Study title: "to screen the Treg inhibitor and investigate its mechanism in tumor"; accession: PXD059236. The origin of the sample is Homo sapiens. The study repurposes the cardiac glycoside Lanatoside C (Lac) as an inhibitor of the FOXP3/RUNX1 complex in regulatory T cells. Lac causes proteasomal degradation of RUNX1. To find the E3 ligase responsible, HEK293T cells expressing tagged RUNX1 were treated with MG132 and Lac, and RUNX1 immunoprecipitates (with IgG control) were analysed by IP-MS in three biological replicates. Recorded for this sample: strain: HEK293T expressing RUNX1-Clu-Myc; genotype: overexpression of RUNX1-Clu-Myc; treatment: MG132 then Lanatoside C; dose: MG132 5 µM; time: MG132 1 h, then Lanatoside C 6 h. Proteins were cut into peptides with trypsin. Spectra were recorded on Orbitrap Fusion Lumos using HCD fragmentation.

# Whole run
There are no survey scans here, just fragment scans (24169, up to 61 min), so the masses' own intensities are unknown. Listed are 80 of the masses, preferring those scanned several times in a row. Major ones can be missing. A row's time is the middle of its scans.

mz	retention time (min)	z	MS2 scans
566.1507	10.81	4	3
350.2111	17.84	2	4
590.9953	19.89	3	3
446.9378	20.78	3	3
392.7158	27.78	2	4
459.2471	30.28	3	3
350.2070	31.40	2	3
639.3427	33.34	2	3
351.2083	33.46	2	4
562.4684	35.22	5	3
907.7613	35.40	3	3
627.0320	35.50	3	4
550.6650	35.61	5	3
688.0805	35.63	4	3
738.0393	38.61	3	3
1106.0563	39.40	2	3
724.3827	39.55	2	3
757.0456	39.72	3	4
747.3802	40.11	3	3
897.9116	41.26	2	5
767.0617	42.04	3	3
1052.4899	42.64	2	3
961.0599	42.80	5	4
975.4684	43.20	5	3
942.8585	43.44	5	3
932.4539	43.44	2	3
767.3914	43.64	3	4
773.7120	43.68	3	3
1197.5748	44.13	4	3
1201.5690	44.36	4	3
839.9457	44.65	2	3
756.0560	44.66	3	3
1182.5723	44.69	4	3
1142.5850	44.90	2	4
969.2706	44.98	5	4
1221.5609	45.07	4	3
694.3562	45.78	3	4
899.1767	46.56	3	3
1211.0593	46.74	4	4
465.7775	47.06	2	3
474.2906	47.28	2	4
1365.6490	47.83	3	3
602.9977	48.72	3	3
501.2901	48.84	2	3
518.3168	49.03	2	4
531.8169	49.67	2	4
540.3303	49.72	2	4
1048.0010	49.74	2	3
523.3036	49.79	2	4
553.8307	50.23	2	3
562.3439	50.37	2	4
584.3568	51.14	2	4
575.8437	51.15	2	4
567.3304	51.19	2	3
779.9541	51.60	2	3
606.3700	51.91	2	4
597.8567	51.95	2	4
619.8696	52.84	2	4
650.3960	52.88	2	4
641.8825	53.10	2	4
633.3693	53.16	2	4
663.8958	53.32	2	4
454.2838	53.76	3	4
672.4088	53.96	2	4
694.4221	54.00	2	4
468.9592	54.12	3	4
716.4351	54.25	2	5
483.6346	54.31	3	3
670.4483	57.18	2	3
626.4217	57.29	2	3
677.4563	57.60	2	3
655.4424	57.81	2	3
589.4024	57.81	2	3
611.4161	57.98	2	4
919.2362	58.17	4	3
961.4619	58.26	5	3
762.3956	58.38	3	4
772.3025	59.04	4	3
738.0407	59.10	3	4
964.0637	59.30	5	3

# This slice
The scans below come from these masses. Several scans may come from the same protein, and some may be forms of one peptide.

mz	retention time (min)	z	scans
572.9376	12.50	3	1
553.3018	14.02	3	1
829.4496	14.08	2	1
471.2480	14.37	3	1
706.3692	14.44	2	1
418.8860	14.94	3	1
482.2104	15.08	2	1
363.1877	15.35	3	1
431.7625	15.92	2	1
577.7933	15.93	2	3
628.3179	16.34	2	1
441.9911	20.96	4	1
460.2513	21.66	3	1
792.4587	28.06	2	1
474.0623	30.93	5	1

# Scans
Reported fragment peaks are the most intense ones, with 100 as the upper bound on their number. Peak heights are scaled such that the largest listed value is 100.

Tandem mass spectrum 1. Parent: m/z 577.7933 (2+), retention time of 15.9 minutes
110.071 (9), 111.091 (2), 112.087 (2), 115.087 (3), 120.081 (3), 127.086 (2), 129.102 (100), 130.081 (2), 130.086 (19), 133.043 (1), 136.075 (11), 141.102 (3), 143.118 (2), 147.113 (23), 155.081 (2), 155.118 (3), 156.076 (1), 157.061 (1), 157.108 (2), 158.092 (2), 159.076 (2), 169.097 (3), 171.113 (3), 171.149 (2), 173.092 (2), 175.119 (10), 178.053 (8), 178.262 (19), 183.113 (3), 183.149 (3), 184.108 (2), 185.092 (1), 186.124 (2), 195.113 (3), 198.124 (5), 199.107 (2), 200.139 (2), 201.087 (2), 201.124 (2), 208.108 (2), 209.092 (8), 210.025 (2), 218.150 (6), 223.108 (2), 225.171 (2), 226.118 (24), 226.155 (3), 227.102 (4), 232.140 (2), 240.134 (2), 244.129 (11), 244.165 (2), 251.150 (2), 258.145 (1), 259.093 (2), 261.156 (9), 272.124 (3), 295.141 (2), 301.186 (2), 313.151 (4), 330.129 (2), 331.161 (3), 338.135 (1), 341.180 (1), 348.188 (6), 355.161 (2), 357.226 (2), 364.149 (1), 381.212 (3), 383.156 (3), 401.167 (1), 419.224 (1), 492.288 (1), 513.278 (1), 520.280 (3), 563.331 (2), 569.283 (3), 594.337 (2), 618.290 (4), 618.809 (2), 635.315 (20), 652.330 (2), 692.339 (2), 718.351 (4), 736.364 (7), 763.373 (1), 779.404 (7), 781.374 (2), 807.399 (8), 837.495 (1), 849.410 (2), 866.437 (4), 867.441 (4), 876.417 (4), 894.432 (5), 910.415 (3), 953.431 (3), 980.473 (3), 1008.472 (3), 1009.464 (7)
Interpretation: RLSYN[Deamidated]TASNK
Confidence in the match: firm
Protein: Large ribosomal subunit protein eL34 (RPL34, P49207)
Fragment ions: 112.087 (imm(R-NH3)) | 129.102 (y1-H2O) | 130.086 (y1-NH3) | 136.075 (imm(Y)) | 147.113 (y1) | 244.129 (y2-NH3) | 261.156 (y2) | 331.161 (y3-NH3) | 348.188 (y3) | 357.226 (b3) | 419.224 (y4) | 569.283 (precursor-NH3++) | 618.290 (b5-NH3) | 635.315 (b5) | 718.351 (b6-H2O) | 736.364 (b6) | 779.404 (a7) | 807.399 (b7) | 866.437 (a8) | 867.441 (a8 13C) | 876.417 (b8-H2O) | 894.432 (b8) | 980.473 (y9-H2O) | 1008.472 (b9)

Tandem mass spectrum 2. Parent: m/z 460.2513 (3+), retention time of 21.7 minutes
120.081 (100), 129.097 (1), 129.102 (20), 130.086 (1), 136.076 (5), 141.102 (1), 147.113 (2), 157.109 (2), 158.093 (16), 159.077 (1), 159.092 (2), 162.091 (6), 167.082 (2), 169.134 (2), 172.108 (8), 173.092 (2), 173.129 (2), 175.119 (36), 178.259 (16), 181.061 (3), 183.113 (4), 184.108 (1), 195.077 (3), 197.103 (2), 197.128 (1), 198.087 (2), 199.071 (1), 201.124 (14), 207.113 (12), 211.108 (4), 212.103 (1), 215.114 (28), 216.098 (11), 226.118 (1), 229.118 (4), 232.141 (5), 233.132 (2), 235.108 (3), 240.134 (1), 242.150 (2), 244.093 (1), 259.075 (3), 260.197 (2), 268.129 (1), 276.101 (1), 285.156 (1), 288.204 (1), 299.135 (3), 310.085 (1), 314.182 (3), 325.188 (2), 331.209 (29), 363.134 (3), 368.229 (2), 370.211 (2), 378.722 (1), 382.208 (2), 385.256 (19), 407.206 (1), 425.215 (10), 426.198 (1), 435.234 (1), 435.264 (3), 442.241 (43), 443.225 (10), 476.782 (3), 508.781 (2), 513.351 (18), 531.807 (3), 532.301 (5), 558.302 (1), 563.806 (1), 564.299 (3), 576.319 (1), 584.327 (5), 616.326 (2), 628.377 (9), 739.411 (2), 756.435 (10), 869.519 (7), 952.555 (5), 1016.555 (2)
Interpretation: unknown
A peptide near this m/z would explain some peaks: FSQM[Oxidation]LQDKPLR/3 at m/z 460.24, with 175.119 (y1) | 235.108 (b2) | 288.204 (y2) | 385.256 (y3) | 513.351 (y4) | 628.377 (y5) | 756.435 (y6) | 869.519 (y7) | 1016.555 (y8)

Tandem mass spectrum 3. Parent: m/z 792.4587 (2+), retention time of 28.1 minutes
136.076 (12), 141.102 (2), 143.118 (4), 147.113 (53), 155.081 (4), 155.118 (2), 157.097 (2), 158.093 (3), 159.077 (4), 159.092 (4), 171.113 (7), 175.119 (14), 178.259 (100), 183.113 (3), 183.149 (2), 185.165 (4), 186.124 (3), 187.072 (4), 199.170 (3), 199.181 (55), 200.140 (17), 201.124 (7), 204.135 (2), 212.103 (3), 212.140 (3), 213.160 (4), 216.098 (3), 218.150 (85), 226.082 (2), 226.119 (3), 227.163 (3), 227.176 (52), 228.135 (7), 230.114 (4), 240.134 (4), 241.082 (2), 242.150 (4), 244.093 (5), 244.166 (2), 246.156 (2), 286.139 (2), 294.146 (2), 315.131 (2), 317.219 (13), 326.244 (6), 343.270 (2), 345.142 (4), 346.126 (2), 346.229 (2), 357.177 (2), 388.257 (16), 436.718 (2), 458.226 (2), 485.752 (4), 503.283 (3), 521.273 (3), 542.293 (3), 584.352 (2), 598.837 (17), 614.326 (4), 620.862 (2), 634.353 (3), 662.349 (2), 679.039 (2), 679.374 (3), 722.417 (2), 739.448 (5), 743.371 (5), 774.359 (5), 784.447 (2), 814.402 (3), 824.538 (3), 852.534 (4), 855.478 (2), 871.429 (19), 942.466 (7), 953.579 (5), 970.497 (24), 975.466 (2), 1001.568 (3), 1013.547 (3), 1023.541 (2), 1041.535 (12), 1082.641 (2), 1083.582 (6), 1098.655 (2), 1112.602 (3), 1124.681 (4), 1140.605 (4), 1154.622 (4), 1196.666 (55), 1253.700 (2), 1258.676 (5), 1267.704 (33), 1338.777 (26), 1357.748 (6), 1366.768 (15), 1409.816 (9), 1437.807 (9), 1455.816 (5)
Interpretation: ILVQERLTQDAVAK
Confidence in the match: firm
Protein: RNA transcription, translation and transport factor protein (RTRAF, Q9Y224)
Fragment ions: 143.118 (internal AV-CO) | 147.113 (y1) | 159.077 (internal DA-CO) | 171.113 (internal AV) | 185.165 (internal LV-CO) | 187.072 (internal DA) | 199.181 (a2) | 200.140 (y2-H2O) | 201.124 (y2-NH3) | 212.103 (internal TQ-H2O) | 213.160 (internal LV) | 216.098 (internal QD-CO) | 218.150 (y2) | 227.176 (b2) | 228.135 (internal VQ) | 230.114 (internal TQ) | 242.150 (internal AVA) | 244.093 (internal QD) | 286.139 (internal DAV) | 315.131 (internal QDA) | 317.219 (y3) | 326.244 (b3) | 345.142 (internal TQD) | 357.177 (internal VQE) | 388.257 (y4) | 458.226 (internal LTQD) | 503.283 (y5) | 598.837 (b10++) | 634.353 (b11++) | 679.374 (y12++) | 722.417 (b6-NH3) | 739.448 (b6) | 824.538 (a7) | 852.534 (b7) | 953.579 (b8) | 1001.568 (y9) | 1112.602 (y10-H2O) | 1196.666 (b10) | 1258.676 (y11) | 1267.704 (b11) | 1338.777 (a12) | 1357.748 (y12) | 1366.768 (b12) | 1409.816 (a13) | 1437.807 (b13)

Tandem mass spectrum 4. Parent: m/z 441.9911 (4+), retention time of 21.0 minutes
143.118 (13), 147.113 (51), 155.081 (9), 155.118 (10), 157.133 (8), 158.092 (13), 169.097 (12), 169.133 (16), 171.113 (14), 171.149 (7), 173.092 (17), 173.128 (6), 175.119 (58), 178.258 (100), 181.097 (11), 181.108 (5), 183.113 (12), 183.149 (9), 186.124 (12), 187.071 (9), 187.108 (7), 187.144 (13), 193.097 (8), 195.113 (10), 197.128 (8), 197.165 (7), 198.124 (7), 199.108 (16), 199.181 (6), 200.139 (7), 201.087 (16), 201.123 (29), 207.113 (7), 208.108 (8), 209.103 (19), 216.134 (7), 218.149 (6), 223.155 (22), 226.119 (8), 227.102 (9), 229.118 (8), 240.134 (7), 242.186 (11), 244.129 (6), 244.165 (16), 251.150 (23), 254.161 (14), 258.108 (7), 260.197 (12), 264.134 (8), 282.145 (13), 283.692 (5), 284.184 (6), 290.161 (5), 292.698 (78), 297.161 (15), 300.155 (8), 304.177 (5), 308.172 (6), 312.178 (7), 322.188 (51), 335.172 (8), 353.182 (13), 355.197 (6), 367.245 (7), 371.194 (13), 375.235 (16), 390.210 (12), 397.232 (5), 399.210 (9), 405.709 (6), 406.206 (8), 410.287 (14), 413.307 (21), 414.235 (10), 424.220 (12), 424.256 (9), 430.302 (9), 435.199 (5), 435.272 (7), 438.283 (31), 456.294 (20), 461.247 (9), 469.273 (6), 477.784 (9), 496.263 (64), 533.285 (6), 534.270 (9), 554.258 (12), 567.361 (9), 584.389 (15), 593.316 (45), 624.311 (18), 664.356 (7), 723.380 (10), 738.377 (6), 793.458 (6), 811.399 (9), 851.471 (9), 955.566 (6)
Interpretation: KLKLDVGEAM[Oxidation]APPSHR
Confidence in the match: firm
Protein: Proline-, glutamic acid- and leucine-rich protein 1 (PELP1, Q8IZL8)
Fragment ions: 158.092 (y1-NH3) | 175.119 (y1) | 242.186 (b2) | 297.161 (y5++) | 312.178 (y2) | 399.210 (y3) | 469.273 (b9-NH3++) | 477.784 (b9++) | 496.263 (y4) | 593.316 (y5) | 664.356 (y6)

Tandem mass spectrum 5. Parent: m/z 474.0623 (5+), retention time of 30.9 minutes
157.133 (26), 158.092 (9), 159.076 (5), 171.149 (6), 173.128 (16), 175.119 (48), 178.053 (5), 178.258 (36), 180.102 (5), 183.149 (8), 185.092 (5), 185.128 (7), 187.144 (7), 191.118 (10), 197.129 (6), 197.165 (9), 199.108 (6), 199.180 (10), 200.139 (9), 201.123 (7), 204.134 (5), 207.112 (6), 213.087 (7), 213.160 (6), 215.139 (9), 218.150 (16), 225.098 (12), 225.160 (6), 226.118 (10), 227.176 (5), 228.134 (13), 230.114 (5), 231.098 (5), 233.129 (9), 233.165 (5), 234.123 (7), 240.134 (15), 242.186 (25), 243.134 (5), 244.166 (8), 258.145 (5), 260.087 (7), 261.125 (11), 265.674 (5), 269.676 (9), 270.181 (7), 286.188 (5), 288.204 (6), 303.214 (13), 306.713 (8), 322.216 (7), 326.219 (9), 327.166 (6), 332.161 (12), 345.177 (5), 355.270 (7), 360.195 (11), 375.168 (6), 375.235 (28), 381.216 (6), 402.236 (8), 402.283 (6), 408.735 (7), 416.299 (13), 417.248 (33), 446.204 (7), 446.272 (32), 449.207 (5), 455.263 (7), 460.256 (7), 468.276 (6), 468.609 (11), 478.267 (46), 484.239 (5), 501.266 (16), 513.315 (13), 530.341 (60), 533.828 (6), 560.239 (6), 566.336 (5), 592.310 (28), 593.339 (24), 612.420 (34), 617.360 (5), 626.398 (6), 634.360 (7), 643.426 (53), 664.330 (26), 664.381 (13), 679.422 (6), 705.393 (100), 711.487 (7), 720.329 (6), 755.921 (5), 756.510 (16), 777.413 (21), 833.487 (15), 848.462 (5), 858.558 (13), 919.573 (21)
Interpretation: QVFLYPEKDEPTYILNIKR
Confidence in the match: good
Protein: Apolipoprotein B-100 (APOB, P04114)
Fragment ions: 158.092 (y1-NH3) | 175.119 (y1) | 200.139 (a2) | 228.134 (b2) | 265.674 (y4++) | 286.188 (y2-NH3) | 303.214 (y2) | 322.216 (y5++) | 416.299 (y3) | 513.315 (y4-NH3) | 530.341 (y4) | 626.398 (y5-NH3) | 643.426 (y5) | 756.510 (y6) | 919.573 (y7)

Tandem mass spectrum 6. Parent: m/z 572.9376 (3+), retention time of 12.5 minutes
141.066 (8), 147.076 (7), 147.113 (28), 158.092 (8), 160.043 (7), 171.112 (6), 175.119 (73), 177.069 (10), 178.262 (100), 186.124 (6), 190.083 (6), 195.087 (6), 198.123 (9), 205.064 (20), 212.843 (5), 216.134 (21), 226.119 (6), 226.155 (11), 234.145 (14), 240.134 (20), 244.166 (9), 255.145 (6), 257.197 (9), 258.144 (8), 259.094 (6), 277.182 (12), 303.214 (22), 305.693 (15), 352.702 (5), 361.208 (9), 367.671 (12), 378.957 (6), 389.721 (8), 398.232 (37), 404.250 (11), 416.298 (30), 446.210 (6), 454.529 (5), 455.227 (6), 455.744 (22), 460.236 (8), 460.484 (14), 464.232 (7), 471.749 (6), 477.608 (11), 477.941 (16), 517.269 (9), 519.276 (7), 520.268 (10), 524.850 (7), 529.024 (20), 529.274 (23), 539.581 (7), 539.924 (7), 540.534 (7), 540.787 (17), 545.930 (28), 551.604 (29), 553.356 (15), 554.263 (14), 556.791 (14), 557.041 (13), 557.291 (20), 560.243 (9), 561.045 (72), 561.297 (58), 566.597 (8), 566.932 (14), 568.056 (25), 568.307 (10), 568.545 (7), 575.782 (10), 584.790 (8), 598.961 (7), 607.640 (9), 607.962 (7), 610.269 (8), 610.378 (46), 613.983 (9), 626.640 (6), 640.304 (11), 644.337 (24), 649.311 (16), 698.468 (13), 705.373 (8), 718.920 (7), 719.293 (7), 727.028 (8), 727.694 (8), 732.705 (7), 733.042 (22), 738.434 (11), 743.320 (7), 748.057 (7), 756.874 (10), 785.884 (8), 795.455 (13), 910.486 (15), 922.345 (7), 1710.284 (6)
Interpretation: M[Oxidation]GSKEEEN[Deamidated]GQGHLKR
Confidence in the match: firm
Protein: Phosphorylated adapter RNA export protein (PHAX, Q9H814)
Fragment ions: 141.066 (b2-CH4SO) | 158.092 (y1-NH3) | 175.119 (y1) | 177.069 (a2) | 205.064 (b2) | 277.182 (y4++) | 303.214 (y2) | 305.693 (y5++) | 361.208 (y6-NH3++) | 389.721 (y7-NH3++) | 398.232 (y7++) | 416.298 (y3) | 455.744 (y8++) | 520.268 (y9++) | 551.604 (precursor-CH4SO+++) | 553.356 (y4) | 566.932 (precursor-H2O+++) | 575.782 (y10-H2O++) | 584.790 (y10++) | 610.378 (y5) | 640.304 (y11-H2O++) | 649.311 (y11++) | 738.434 (y6) | 743.320 (b7-CH4SO) | 756.874 (y13++) | 795.455 (y7) | 910.486 (y8) | 922.345 (b8)

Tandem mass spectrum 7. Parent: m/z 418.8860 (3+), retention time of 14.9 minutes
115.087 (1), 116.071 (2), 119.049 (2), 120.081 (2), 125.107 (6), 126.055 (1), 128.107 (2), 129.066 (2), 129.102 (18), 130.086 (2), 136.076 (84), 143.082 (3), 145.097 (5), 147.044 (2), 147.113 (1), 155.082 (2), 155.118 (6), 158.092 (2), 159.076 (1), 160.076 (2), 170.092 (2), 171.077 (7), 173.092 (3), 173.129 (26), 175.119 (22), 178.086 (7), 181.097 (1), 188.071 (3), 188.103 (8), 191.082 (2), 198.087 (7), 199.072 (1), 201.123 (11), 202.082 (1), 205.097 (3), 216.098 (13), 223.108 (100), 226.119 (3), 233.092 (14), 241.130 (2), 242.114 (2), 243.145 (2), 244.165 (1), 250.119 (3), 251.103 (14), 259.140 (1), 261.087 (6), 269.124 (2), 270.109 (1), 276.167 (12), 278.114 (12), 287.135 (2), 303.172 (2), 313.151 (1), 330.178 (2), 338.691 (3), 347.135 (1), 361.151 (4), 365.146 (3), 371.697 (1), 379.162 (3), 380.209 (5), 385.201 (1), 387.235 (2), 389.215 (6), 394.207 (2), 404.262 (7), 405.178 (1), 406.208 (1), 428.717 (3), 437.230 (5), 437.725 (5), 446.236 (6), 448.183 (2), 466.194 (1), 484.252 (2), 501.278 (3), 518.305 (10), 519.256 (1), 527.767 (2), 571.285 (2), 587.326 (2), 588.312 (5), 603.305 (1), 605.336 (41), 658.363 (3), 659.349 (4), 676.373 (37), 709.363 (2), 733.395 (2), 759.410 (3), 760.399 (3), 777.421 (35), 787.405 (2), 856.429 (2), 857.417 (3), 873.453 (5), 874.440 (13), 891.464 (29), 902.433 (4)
Interpretation: LSYNTASNKTR
Confidence in the match: firm
Protein: Large ribosomal subunit protein eL34 (RPL34, P49207)
Fragment ions: 136.076 (imm(Y)) | 145.097 (internal TA-CO) | 155.082 (internal TA-H2O) | 158.092 (y1-NH3) | 159.076 (internal AS) | 173.092 (internal TA) | 173.129 (a2) | 175.119 (y1) | 188.103 (internal NT-CO) | 198.087 (internal NT-H2O) | 201.123 (b2) | 202.082 (internal SN) | 216.098 (internal NT) | 223.108 (internal SY-CO) | 233.092 (internal SY-H2O) | 243.145 (internal NK) | 250.119 (internal YN-CO) | 251.103 (internal SY) | 259.140 (y2-NH3) | 269.124 (internal NTA-H2O) | 276.167 (y2) | 278.114 (internal YN) | 287.135 (internal NTA) | 303.172 (y5++) | 330.178 (y6-NH3++) | 338.691 (y6++) | 347.135 (internal SYN-H2O) | 361.151 (internal YNT-H2O) | 365.146 (internal SYN) | 379.162 (internal YNT) | 380.209 (y7-H2O++) | 387.235 (y3-NH3) | 389.215 (y7++) | 404.262 (y3) | 437.230 (y8-H2O++) | 437.725 (y8-NH3++) | 446.236 (y8++) | 466.194 (internal SYNT) | 501.278 (y4-NH3) | 518.305 (y4) | 519.256 (y9-NH3++) | 527.767 (y9++) | 571.285 (y10++) | 587.326 (y5-H2O) | 588.312 (y5-NH3) | 605.336 (y5) | 658.363 (y6-H2O) | 659.349 (y6-NH3) | 676.373 (y6) | 759.410 (y7-H2O) | 760.399 (y7-NH3) | 777.421 (y7) | 873.453 (y8-H2O) | 874.440 (y8-NH3) | 891.464 (y8)

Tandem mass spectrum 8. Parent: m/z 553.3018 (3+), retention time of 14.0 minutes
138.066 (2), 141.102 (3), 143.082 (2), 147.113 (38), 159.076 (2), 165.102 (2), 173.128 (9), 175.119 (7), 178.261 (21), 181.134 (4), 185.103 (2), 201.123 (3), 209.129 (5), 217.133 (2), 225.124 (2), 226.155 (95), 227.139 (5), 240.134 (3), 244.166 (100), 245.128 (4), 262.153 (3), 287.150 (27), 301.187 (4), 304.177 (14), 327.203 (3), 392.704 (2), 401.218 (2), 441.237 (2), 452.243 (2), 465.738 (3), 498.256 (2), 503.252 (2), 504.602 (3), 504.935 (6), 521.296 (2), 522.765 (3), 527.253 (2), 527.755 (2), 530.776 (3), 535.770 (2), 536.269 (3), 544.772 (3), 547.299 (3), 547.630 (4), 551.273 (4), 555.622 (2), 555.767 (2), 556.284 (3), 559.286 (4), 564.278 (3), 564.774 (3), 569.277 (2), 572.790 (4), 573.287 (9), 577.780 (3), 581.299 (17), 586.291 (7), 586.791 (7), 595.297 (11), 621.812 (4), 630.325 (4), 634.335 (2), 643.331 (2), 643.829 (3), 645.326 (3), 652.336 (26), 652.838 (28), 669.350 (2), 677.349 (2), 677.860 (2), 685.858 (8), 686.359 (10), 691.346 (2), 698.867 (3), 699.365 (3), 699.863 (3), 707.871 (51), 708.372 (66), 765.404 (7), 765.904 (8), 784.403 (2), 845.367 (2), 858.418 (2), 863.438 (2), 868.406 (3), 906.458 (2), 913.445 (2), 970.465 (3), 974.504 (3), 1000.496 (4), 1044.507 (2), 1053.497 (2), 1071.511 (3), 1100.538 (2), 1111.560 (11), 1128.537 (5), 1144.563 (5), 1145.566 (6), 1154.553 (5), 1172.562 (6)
Interpretation: FRHGFREGTTPKPK
Confidence in the match: firm
Protein: Large ribosomal subunit protein eL37 (RPL37, P61927)
Fragment ions: 147.113 (y1) | 226.155 (y2-H2O) | 227.139 (y2-NH3) | 244.166 (y2) | 287.150 (b2-NH3) | 304.177 (b2) | 327.203 (y6-H2O++) | 392.704 (b6-NH3++) | 401.218 (b6++) | 441.237 (b3) | 452.243 (y12+++) | 465.738 (b7++) | 498.256 (b4) | 535.770 (b9-H2O++) | 544.772 (b9++) | 547.299 (precursor-H2O+++) | 547.630 (precursor-NH3+++) | 586.291 (b10-H2O++) | 586.791 (b10-H2O++ 13C) | 595.297 (b10++) | 643.829 (b11++) | 645.326 (b5) | 669.350 (y12-NH3++) | 677.860 (y12++) | 698.867 (b12-H2O++) | 699.365 (b12-H2O++ 13C) | 699.863 (b12-H2O++ 13C2) | 707.871 (b12++) | 708.372 (b12++ 13C) | 784.403 (b6-NH3) | 913.445 (b7-NH3) | 970.465 (b8-NH3) | 1071.511 (b9-NH3) | 1172.562 (b10-NH3)

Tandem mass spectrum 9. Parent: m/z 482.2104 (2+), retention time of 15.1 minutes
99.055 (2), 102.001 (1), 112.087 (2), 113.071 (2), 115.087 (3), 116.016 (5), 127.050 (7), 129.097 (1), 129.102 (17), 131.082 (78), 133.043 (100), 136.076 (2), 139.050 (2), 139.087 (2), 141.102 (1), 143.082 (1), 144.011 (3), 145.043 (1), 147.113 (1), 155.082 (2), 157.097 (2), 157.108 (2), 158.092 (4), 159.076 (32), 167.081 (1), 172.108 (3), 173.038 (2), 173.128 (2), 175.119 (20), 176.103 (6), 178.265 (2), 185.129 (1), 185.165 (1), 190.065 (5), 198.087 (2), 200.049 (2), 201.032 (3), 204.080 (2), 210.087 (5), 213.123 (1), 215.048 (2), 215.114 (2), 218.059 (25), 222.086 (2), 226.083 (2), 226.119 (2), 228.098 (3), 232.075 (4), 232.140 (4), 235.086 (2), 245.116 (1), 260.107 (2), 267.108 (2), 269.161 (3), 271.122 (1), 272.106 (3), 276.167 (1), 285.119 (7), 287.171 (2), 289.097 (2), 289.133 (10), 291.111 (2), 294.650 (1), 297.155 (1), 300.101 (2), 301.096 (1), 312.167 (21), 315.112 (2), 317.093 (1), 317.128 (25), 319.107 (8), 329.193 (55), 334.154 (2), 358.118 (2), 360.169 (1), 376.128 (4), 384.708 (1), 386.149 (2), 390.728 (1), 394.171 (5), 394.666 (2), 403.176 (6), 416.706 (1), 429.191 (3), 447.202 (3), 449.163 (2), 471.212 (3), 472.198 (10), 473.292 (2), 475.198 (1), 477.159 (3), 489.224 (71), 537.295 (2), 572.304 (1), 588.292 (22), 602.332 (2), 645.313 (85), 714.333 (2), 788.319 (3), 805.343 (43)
Interpretation: SAC[Carbamidomethyl]GVC[Carbamidomethyl]PGR
Confidence in the match: firm
Protein: Large ribosomal subunit protein eL34 (RPL34, P49207)
Fragment ions: 112.087 (imm(R-NH3)) | 129.102 (internal GV-CO) | 131.082 (a2) | 133.043 (imm(C(cam))) | 155.082 (internal PG) | 157.097 (internal GV) | 157.108 (y1-H2O) | 158.092 (y1-NH3) | 159.076 (b2) | 175.119 (y1) | 190.065 (internal C[Carbamidomethyl]G-CO) | 204.080 (internal AC[Carbamidomethyl]-CO) | 215.114 (y2-NH3) | 218.059 (internal C[Carbamidomethyl]G) | 232.075 (internal AC[Carbamidomethyl]) | 232.140 (y2) | 245.116 (y4++) | 260.107 (internal VC[Carbamidomethyl]) | 289.097 (internal AC[Carbamidomethyl]G) | 291.111 (a3) | 294.650 (y5++) | 301.096 (b3-H2O) | 312.167 (y3-NH3) | 315.112 (internal C[Carbamidomethyl]PG) | 317.128 (internal C[Carbamidomethyl]GV) | 319.107 (b3) | 329.193 (y3) | 358.118 (b4-H2O) | 376.128 (b4) | 394.666 (y7-NH3++) | 403.176 (y7++) | 447.202 (a5) | 471.212 (y4-H2O) | 472.198 (y4-NH3) | 475.198 (b5) | 477.159 (internal C[Carbamidomethyl]GVC[Carbamidomethyl]) | 489.224 (y4) | 588.292 (y5) | 645.313 (y6) | 788.319 (y7-NH3) | 805.343 (y7)

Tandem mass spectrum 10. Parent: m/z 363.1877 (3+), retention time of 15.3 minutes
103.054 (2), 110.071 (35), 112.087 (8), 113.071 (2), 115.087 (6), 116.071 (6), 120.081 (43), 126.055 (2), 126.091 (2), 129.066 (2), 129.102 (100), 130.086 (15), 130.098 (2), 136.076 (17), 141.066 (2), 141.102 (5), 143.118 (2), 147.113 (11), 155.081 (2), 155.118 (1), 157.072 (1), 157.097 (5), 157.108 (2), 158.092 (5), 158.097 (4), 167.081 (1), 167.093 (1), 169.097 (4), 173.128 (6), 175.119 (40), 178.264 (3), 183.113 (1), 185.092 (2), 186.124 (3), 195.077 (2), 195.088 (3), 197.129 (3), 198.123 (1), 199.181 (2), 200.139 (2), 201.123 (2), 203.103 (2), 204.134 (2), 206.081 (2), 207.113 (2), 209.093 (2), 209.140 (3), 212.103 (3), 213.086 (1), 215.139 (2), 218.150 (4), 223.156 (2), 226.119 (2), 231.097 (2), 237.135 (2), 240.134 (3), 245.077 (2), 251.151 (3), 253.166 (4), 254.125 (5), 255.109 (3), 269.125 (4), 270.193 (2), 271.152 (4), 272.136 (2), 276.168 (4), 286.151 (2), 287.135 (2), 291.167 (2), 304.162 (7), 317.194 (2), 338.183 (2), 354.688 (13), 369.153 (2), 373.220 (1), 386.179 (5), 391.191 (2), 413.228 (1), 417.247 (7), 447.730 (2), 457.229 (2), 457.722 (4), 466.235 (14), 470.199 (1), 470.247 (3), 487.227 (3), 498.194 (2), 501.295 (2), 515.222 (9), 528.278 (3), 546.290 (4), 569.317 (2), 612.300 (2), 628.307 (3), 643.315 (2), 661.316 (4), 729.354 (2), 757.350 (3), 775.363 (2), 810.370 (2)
Interpretation: QQREEELR
Confidence in the match: speculative
Alternatives: ERQEQLER (speculative)
Protein: E3 ubiquitin-protein ligase LRSAM1 (LRSAM1, Q6UWE0) (or a close relative), if the peptide is right
Fragment ions (first sequence): 112.087 (imm(R-NH3)) | 157.108 (y1-H2O) | 158.092 (y1-NH3) | 175.119 (y1) | 207.113 (b3++) | 270.193 (y2-H2O) | 413.228 (b3) | 417.247 (y3) | 457.229 (b7++) | 528.278 (y4-H2O) | 546.290 (y4)

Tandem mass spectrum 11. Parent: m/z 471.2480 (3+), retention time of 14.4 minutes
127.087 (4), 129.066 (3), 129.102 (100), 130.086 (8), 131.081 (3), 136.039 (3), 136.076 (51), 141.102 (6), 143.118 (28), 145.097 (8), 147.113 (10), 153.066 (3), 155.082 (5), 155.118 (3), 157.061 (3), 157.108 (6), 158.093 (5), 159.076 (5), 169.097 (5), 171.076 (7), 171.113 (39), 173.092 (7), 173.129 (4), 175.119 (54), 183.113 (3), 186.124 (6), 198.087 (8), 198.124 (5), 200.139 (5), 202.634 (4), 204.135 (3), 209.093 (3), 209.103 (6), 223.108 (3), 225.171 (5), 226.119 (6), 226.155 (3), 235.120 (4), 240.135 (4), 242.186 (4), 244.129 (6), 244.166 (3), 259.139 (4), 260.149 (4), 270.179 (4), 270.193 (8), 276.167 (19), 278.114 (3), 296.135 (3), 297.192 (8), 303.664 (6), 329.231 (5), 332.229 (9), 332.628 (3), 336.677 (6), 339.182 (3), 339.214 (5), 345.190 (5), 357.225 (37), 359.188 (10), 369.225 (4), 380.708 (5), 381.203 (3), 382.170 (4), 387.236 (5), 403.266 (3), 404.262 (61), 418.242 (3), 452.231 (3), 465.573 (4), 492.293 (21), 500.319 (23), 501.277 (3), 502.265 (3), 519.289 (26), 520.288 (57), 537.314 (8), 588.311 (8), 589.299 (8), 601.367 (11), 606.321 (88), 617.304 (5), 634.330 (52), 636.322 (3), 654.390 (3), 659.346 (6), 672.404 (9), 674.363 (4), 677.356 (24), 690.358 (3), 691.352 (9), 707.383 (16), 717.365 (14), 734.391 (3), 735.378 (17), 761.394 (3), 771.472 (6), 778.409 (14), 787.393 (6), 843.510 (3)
Compared with scan 7, this peptide measures about 157.09 Da heavier. The peaks in common include scan 7's y1, y2 and y3.
Interpretation: RLSYNTASN[Deamidated]KTR
Confidence in the match: firm
Protein: Large ribosomal subunit protein eL34 (RPL34, P49207)
Fragment ions: 127.087 (b2-NH3++) | 131.081 (internal AS-CO) | 136.076 (imm(Y)) | 145.097 (internal TA-CO) | 155.082 (internal TA-H2O) | 157.108 (y1-H2O) | 158.093 (y1-NH3) | 159.076 (internal AS) | 173.092 (internal TA) | 175.119 (y1) | 202.634 (y3++) | 244.129 (internal N[Deamidated]K) | 259.139 (y2-NH3) | 260.149 (y4++) | 270.193 (b2) | 276.167 (y2) | 278.114 (internal YN) | 303.664 (y5++) | 329.231 (a3) | 339.182 (y6++) | 339.214 (b3-H2O) | 357.225 (b3) | 359.188 (b6-H2O++) | 387.236 (y3-NH3) | 404.262 (y3) | 465.573 (precursor-NH3+++) | 492.293 (a4) | 501.277 (y4-H2O) | 502.265 (y4-NH3) | 519.289 (y4) | 520.288 (b4) | 588.311 (y5-H2O) | 589.299 (y5-NH3) | 606.321 (y5) | 617.304 (b5-NH3) | 634.330 (b5) | 659.346 (y6-H2O) | 677.356 (y6) | 707.383 (a6) | 717.365 (b6-H2O) | 735.378 (b6) | 778.409 (y7)

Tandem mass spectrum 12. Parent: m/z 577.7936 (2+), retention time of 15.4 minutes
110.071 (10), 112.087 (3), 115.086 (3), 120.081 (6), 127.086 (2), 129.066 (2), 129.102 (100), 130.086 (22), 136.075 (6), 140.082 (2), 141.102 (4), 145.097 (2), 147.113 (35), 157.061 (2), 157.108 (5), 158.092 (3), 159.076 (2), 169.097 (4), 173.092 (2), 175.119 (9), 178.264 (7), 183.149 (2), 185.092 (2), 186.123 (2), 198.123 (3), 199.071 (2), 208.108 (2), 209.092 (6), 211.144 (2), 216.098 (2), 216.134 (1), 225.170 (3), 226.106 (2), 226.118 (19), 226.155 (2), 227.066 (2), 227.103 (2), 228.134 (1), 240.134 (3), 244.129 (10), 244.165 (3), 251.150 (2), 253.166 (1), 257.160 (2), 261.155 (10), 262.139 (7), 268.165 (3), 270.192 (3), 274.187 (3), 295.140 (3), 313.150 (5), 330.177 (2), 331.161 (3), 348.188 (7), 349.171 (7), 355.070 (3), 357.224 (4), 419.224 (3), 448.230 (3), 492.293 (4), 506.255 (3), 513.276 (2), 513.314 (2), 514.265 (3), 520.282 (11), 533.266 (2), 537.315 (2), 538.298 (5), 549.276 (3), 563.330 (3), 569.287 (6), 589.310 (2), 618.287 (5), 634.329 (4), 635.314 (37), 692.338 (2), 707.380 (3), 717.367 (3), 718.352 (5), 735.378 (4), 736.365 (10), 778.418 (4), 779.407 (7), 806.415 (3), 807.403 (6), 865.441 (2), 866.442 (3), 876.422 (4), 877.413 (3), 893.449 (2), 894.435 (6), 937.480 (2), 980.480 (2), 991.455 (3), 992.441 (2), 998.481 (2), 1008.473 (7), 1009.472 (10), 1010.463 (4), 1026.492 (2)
Interpretation: KDSRTAFSDK
Confidence in the match: firm
Protein: Polycystin family receptor for egg jelly (PKDREJ, Q9NTG1)
Fragment ions: 112.087 (imm(R-NH3)) | 120.081 (imm(F)) | 129.102 (y1-H2O) | 130.086 (y1-NH3) | 147.113 (y1) | 216.134 (a2) | 226.118 (b2-H2O) | 227.103 (b2-NH3) | 244.129 (b2) | 262.139 (y2) | 313.150 (b3-H2O) | 330.177 (b6++) | 331.161 (b3) | 349.171 (y3) | 778.418 (a7) | 806.415 (b7) | 807.403 (y7-NH3) | 876.422 (b8-NH3) | 893.449 (b8) | 894.435 (y8-NH3) | 980.480 (a9) | 991.455 (b9-NH3) | 1008.473 (b9) | 1026.492 (y9)

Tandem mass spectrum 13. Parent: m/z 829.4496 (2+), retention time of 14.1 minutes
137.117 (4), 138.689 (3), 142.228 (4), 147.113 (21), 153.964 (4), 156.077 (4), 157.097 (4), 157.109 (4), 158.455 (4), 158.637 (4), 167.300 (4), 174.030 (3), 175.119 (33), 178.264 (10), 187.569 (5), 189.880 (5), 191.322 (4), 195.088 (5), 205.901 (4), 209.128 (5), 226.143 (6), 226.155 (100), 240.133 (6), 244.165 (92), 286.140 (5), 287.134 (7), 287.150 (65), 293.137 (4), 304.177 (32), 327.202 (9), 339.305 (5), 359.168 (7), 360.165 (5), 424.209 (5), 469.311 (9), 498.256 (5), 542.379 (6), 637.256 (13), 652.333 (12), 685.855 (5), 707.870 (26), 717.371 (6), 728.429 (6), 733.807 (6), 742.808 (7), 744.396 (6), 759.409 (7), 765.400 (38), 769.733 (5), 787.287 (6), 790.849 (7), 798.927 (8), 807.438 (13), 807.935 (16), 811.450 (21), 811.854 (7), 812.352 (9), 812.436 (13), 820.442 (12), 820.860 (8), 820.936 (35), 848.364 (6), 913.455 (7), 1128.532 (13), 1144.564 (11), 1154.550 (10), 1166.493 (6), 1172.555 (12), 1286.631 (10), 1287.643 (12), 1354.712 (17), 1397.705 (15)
Same neutral mass as scan 8, at another charge and at about the same time. Recurring here: that scan's b2, b4, b12++, y1 and y2.
Interpretation: FRHGFREGTTPKPK
Confidence in the match: firm
Protein: Large ribosomal subunit protein eL37 (RPL37, P61927)
Fragment ions: 147.113 (y1) | 195.088 (internal HG) | 226.155 (y2-H2O) | 244.165 (y2) | 287.150 (b2-NH3) | 304.177 (b2) | 327.202 (internal TPK) | 424.209 (b3-NH3) | 469.311 (y4) | 498.256 (b4) | 707.870 (b12++) | 728.429 (y7) | 820.442 (precursor-H2O++) | 820.936 (precursor-NH3++) | 1172.555 (b10-NH3) | 1286.631 (b11) | 1287.643 (b11 13C) | 1354.712 (y12) | 1397.705 (b12-NH3)

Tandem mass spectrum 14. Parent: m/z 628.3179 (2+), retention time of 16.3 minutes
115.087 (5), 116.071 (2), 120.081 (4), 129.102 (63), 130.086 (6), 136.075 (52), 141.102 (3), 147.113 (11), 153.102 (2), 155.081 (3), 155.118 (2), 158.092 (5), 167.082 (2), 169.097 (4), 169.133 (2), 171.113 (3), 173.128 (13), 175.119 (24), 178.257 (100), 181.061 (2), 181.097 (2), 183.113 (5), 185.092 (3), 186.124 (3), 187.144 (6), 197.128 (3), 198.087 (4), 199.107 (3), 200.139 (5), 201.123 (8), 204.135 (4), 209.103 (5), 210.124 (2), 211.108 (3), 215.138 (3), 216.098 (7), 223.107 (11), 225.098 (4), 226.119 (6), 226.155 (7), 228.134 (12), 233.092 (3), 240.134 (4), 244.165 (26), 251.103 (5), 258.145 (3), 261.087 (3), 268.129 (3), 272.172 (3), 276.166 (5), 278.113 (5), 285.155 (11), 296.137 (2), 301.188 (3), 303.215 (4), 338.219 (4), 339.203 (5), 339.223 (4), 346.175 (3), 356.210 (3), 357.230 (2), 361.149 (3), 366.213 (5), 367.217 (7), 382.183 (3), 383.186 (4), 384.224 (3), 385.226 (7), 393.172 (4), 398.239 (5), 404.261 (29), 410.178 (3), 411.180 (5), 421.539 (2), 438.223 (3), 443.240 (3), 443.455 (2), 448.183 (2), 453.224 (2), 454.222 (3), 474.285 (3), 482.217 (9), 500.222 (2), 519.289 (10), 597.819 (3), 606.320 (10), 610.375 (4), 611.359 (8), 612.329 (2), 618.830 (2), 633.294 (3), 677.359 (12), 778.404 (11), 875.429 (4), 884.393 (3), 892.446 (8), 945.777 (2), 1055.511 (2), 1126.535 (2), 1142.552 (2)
Compared with scan 7, this peptide measures about 0.99 Da heavier. Recurring here: scan 7's b2, y1, y2 and y3. Moved by the same mass: that scan's y4 to 519.289, y5 to 606.320, y6 to 677.359, y7 to 778.404, y8 to 892.446.
Interpretation: LSYNTASN[Deamidated]KTR
Confidence in the match: firm
Protein: Large ribosomal subunit protein eL34 (RPL34, P49207)
Fragment ions: 136.075 (imm(Y)) | 158.092 (y1-NH3) | 173.128 (a2) | 175.119 (y1) | 183.113 (b2-H2O) | 201.123 (b2) | 276.166 (y2) | 346.175 (b3-H2O) | 404.261 (y3) | 519.289 (y4) | 606.320 (y5) | 677.359 (y6) | 778.404 (y7) | 875.429 (y8-NH3) | 892.446 (y8) | 1055.511 (y9) | 1142.552 (y10)

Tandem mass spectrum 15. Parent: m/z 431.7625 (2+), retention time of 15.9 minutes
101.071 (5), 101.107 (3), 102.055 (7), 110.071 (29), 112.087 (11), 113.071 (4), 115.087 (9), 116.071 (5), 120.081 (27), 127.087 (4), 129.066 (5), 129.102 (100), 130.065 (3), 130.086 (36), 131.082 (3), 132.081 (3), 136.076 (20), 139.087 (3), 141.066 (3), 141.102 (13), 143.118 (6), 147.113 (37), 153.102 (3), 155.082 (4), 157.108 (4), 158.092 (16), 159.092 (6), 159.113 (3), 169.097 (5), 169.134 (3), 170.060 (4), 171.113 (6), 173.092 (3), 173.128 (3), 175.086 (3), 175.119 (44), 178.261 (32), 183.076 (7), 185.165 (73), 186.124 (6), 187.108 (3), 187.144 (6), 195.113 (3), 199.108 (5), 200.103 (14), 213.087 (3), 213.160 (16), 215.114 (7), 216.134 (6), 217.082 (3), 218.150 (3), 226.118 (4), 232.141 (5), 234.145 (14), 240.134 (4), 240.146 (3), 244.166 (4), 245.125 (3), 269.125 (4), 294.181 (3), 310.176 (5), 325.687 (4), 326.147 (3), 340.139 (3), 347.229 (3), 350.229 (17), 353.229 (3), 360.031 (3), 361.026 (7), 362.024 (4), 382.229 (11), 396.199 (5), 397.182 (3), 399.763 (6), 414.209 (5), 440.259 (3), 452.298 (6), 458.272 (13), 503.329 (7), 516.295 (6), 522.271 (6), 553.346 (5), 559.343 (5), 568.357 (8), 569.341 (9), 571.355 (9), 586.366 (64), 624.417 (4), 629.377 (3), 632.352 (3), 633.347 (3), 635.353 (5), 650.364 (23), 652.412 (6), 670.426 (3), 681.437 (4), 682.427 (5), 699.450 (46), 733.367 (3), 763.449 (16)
Interpretation: VLM[Oxidation]RLSK
Confidence in the match: firm
Protein: Large ribosomal subunit protein eL34 (RPL34, P49207)
Fragment ions: 101.107 (imm(K)) | 112.087 (imm(R-NH3)) | 129.102 (y1-H2O) | 130.086 (y1-NH3) | 147.113 (y1) | 185.165 (a2) | 213.160 (b2) | 216.134 (y2-H2O) | 234.145 (y2) | 325.687 (y5++) | 347.229 (y3) | 350.229 (y6-CH4SO++) | 382.229 (y6++) | 399.763 (precursor-CH4SO++) | 452.298 (b4-CH4SO) | 503.329 (y4) | 516.295 (b4) | 586.366 (y5-CH4SO) | 629.377 (b5) | 632.352 (y5-H2O) | 650.364 (y5) | 652.412 (b6-CH4SO) | 699.450 (y6-CH4SO) | 763.449 (y6)

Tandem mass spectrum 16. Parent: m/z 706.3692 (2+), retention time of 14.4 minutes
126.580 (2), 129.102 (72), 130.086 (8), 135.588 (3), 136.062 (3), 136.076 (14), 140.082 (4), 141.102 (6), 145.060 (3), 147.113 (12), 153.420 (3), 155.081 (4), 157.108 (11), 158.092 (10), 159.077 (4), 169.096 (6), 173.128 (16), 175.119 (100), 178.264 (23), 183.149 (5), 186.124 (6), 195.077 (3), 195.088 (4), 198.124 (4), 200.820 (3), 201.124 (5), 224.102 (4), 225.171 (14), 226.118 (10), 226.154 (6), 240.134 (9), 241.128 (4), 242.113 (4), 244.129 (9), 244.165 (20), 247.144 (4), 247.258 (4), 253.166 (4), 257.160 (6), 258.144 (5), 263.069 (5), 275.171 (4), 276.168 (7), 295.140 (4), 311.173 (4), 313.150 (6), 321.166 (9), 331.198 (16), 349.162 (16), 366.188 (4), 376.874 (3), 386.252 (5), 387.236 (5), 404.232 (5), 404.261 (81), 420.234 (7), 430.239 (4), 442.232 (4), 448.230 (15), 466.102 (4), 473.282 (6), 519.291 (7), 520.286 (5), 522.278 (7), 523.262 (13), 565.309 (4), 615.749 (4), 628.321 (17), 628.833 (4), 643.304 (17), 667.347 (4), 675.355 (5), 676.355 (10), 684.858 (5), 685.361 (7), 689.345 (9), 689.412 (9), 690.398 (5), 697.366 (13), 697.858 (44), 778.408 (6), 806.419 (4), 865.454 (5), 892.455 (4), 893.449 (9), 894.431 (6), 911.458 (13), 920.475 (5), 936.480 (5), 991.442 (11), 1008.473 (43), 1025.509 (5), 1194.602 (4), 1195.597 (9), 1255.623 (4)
The same neutral mass as scan 11, at another charge and at about the same time. Recurring here: that scan's b4, y1, y2, y3, y4 and y7.
Interpretation: RLSYNTASN[Deamidated]KTR
Confidence in the match: firm
Protein: Large ribosomal subunit protein eL34 (RPL34, P49207)
Fragment ions: 136.076 (imm(Y)) | 157.108 (y1-H2O) | 158.092 (y1-NH3) | 159.077 (internal AS) | 173.128 (internal LS-CO) | 175.119 (y1) | 201.124 (internal LS) | 244.129 (internal N[Deamidated]K) | 253.166 (b2-NH3) | 276.168 (y2) | 386.252 (y3-H2O) | 387.236 (y3-NH3) | 404.261 (y3) | 519.291 (y4) | 520.286 (b4) | 628.321 (y11++) | 697.366 (precursor-H2O++) | 697.858 (precursor-NH3++) | 778.408 (y7) | 806.419 (b7) | 865.454 (a8) | 892.455 (y8) | 893.449 (b8) | 991.442 (b9-NH3) | 1008.473 (b9) | 1255.623 (y11)

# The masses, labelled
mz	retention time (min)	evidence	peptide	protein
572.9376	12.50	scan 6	M[Oxidation]GSKEEEN[Deamidated]GQGHLKR	PHAX
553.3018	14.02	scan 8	FRHGFREGTTPKPK	RPL37
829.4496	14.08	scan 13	FRHGFREGTTPKPK	RPL37
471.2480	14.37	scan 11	RLSYNTASN[Deamidated]KTR	RPL34
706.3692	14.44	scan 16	RLSYNTASN[Deamidated]KTR	RPL34
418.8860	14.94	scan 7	LSYNTASNKTR	RPL34
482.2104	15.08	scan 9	SAC[Carbamidomethyl]GVC[Carbamidomethyl]PGR	RPL34
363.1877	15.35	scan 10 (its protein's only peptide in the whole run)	QQREEELR (only a guess)	LRSAM1 (or a close relative), if the peptide is right (rests on one peptide)
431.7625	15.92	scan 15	VLM[Oxidation]RLSK	RPL34
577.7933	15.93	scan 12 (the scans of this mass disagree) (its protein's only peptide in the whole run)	KDSRTAFSDK	PKDREJ (rests on one peptide)
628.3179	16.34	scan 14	LSYNTASN[Deamidated]KTR	RPL34
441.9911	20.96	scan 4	KLKLDVGEAM[Oxidation]APPSHR	PELP1
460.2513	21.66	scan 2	not assigned	-
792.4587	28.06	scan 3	ILVQERLTQDAVAK	RTRAF
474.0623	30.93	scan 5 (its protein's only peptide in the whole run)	QVFLYPEKDEPTYILNIKR	APOB (rests on one peptide)

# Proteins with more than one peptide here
- Scans 1, 7, 9, 11, 14, 15 and 16: 5 peptides of Large ribosomal subunit protein eL34 (RPL34, P49207). These scans cover residues 10-21, 44-52 and 63-69 of its 117 residues.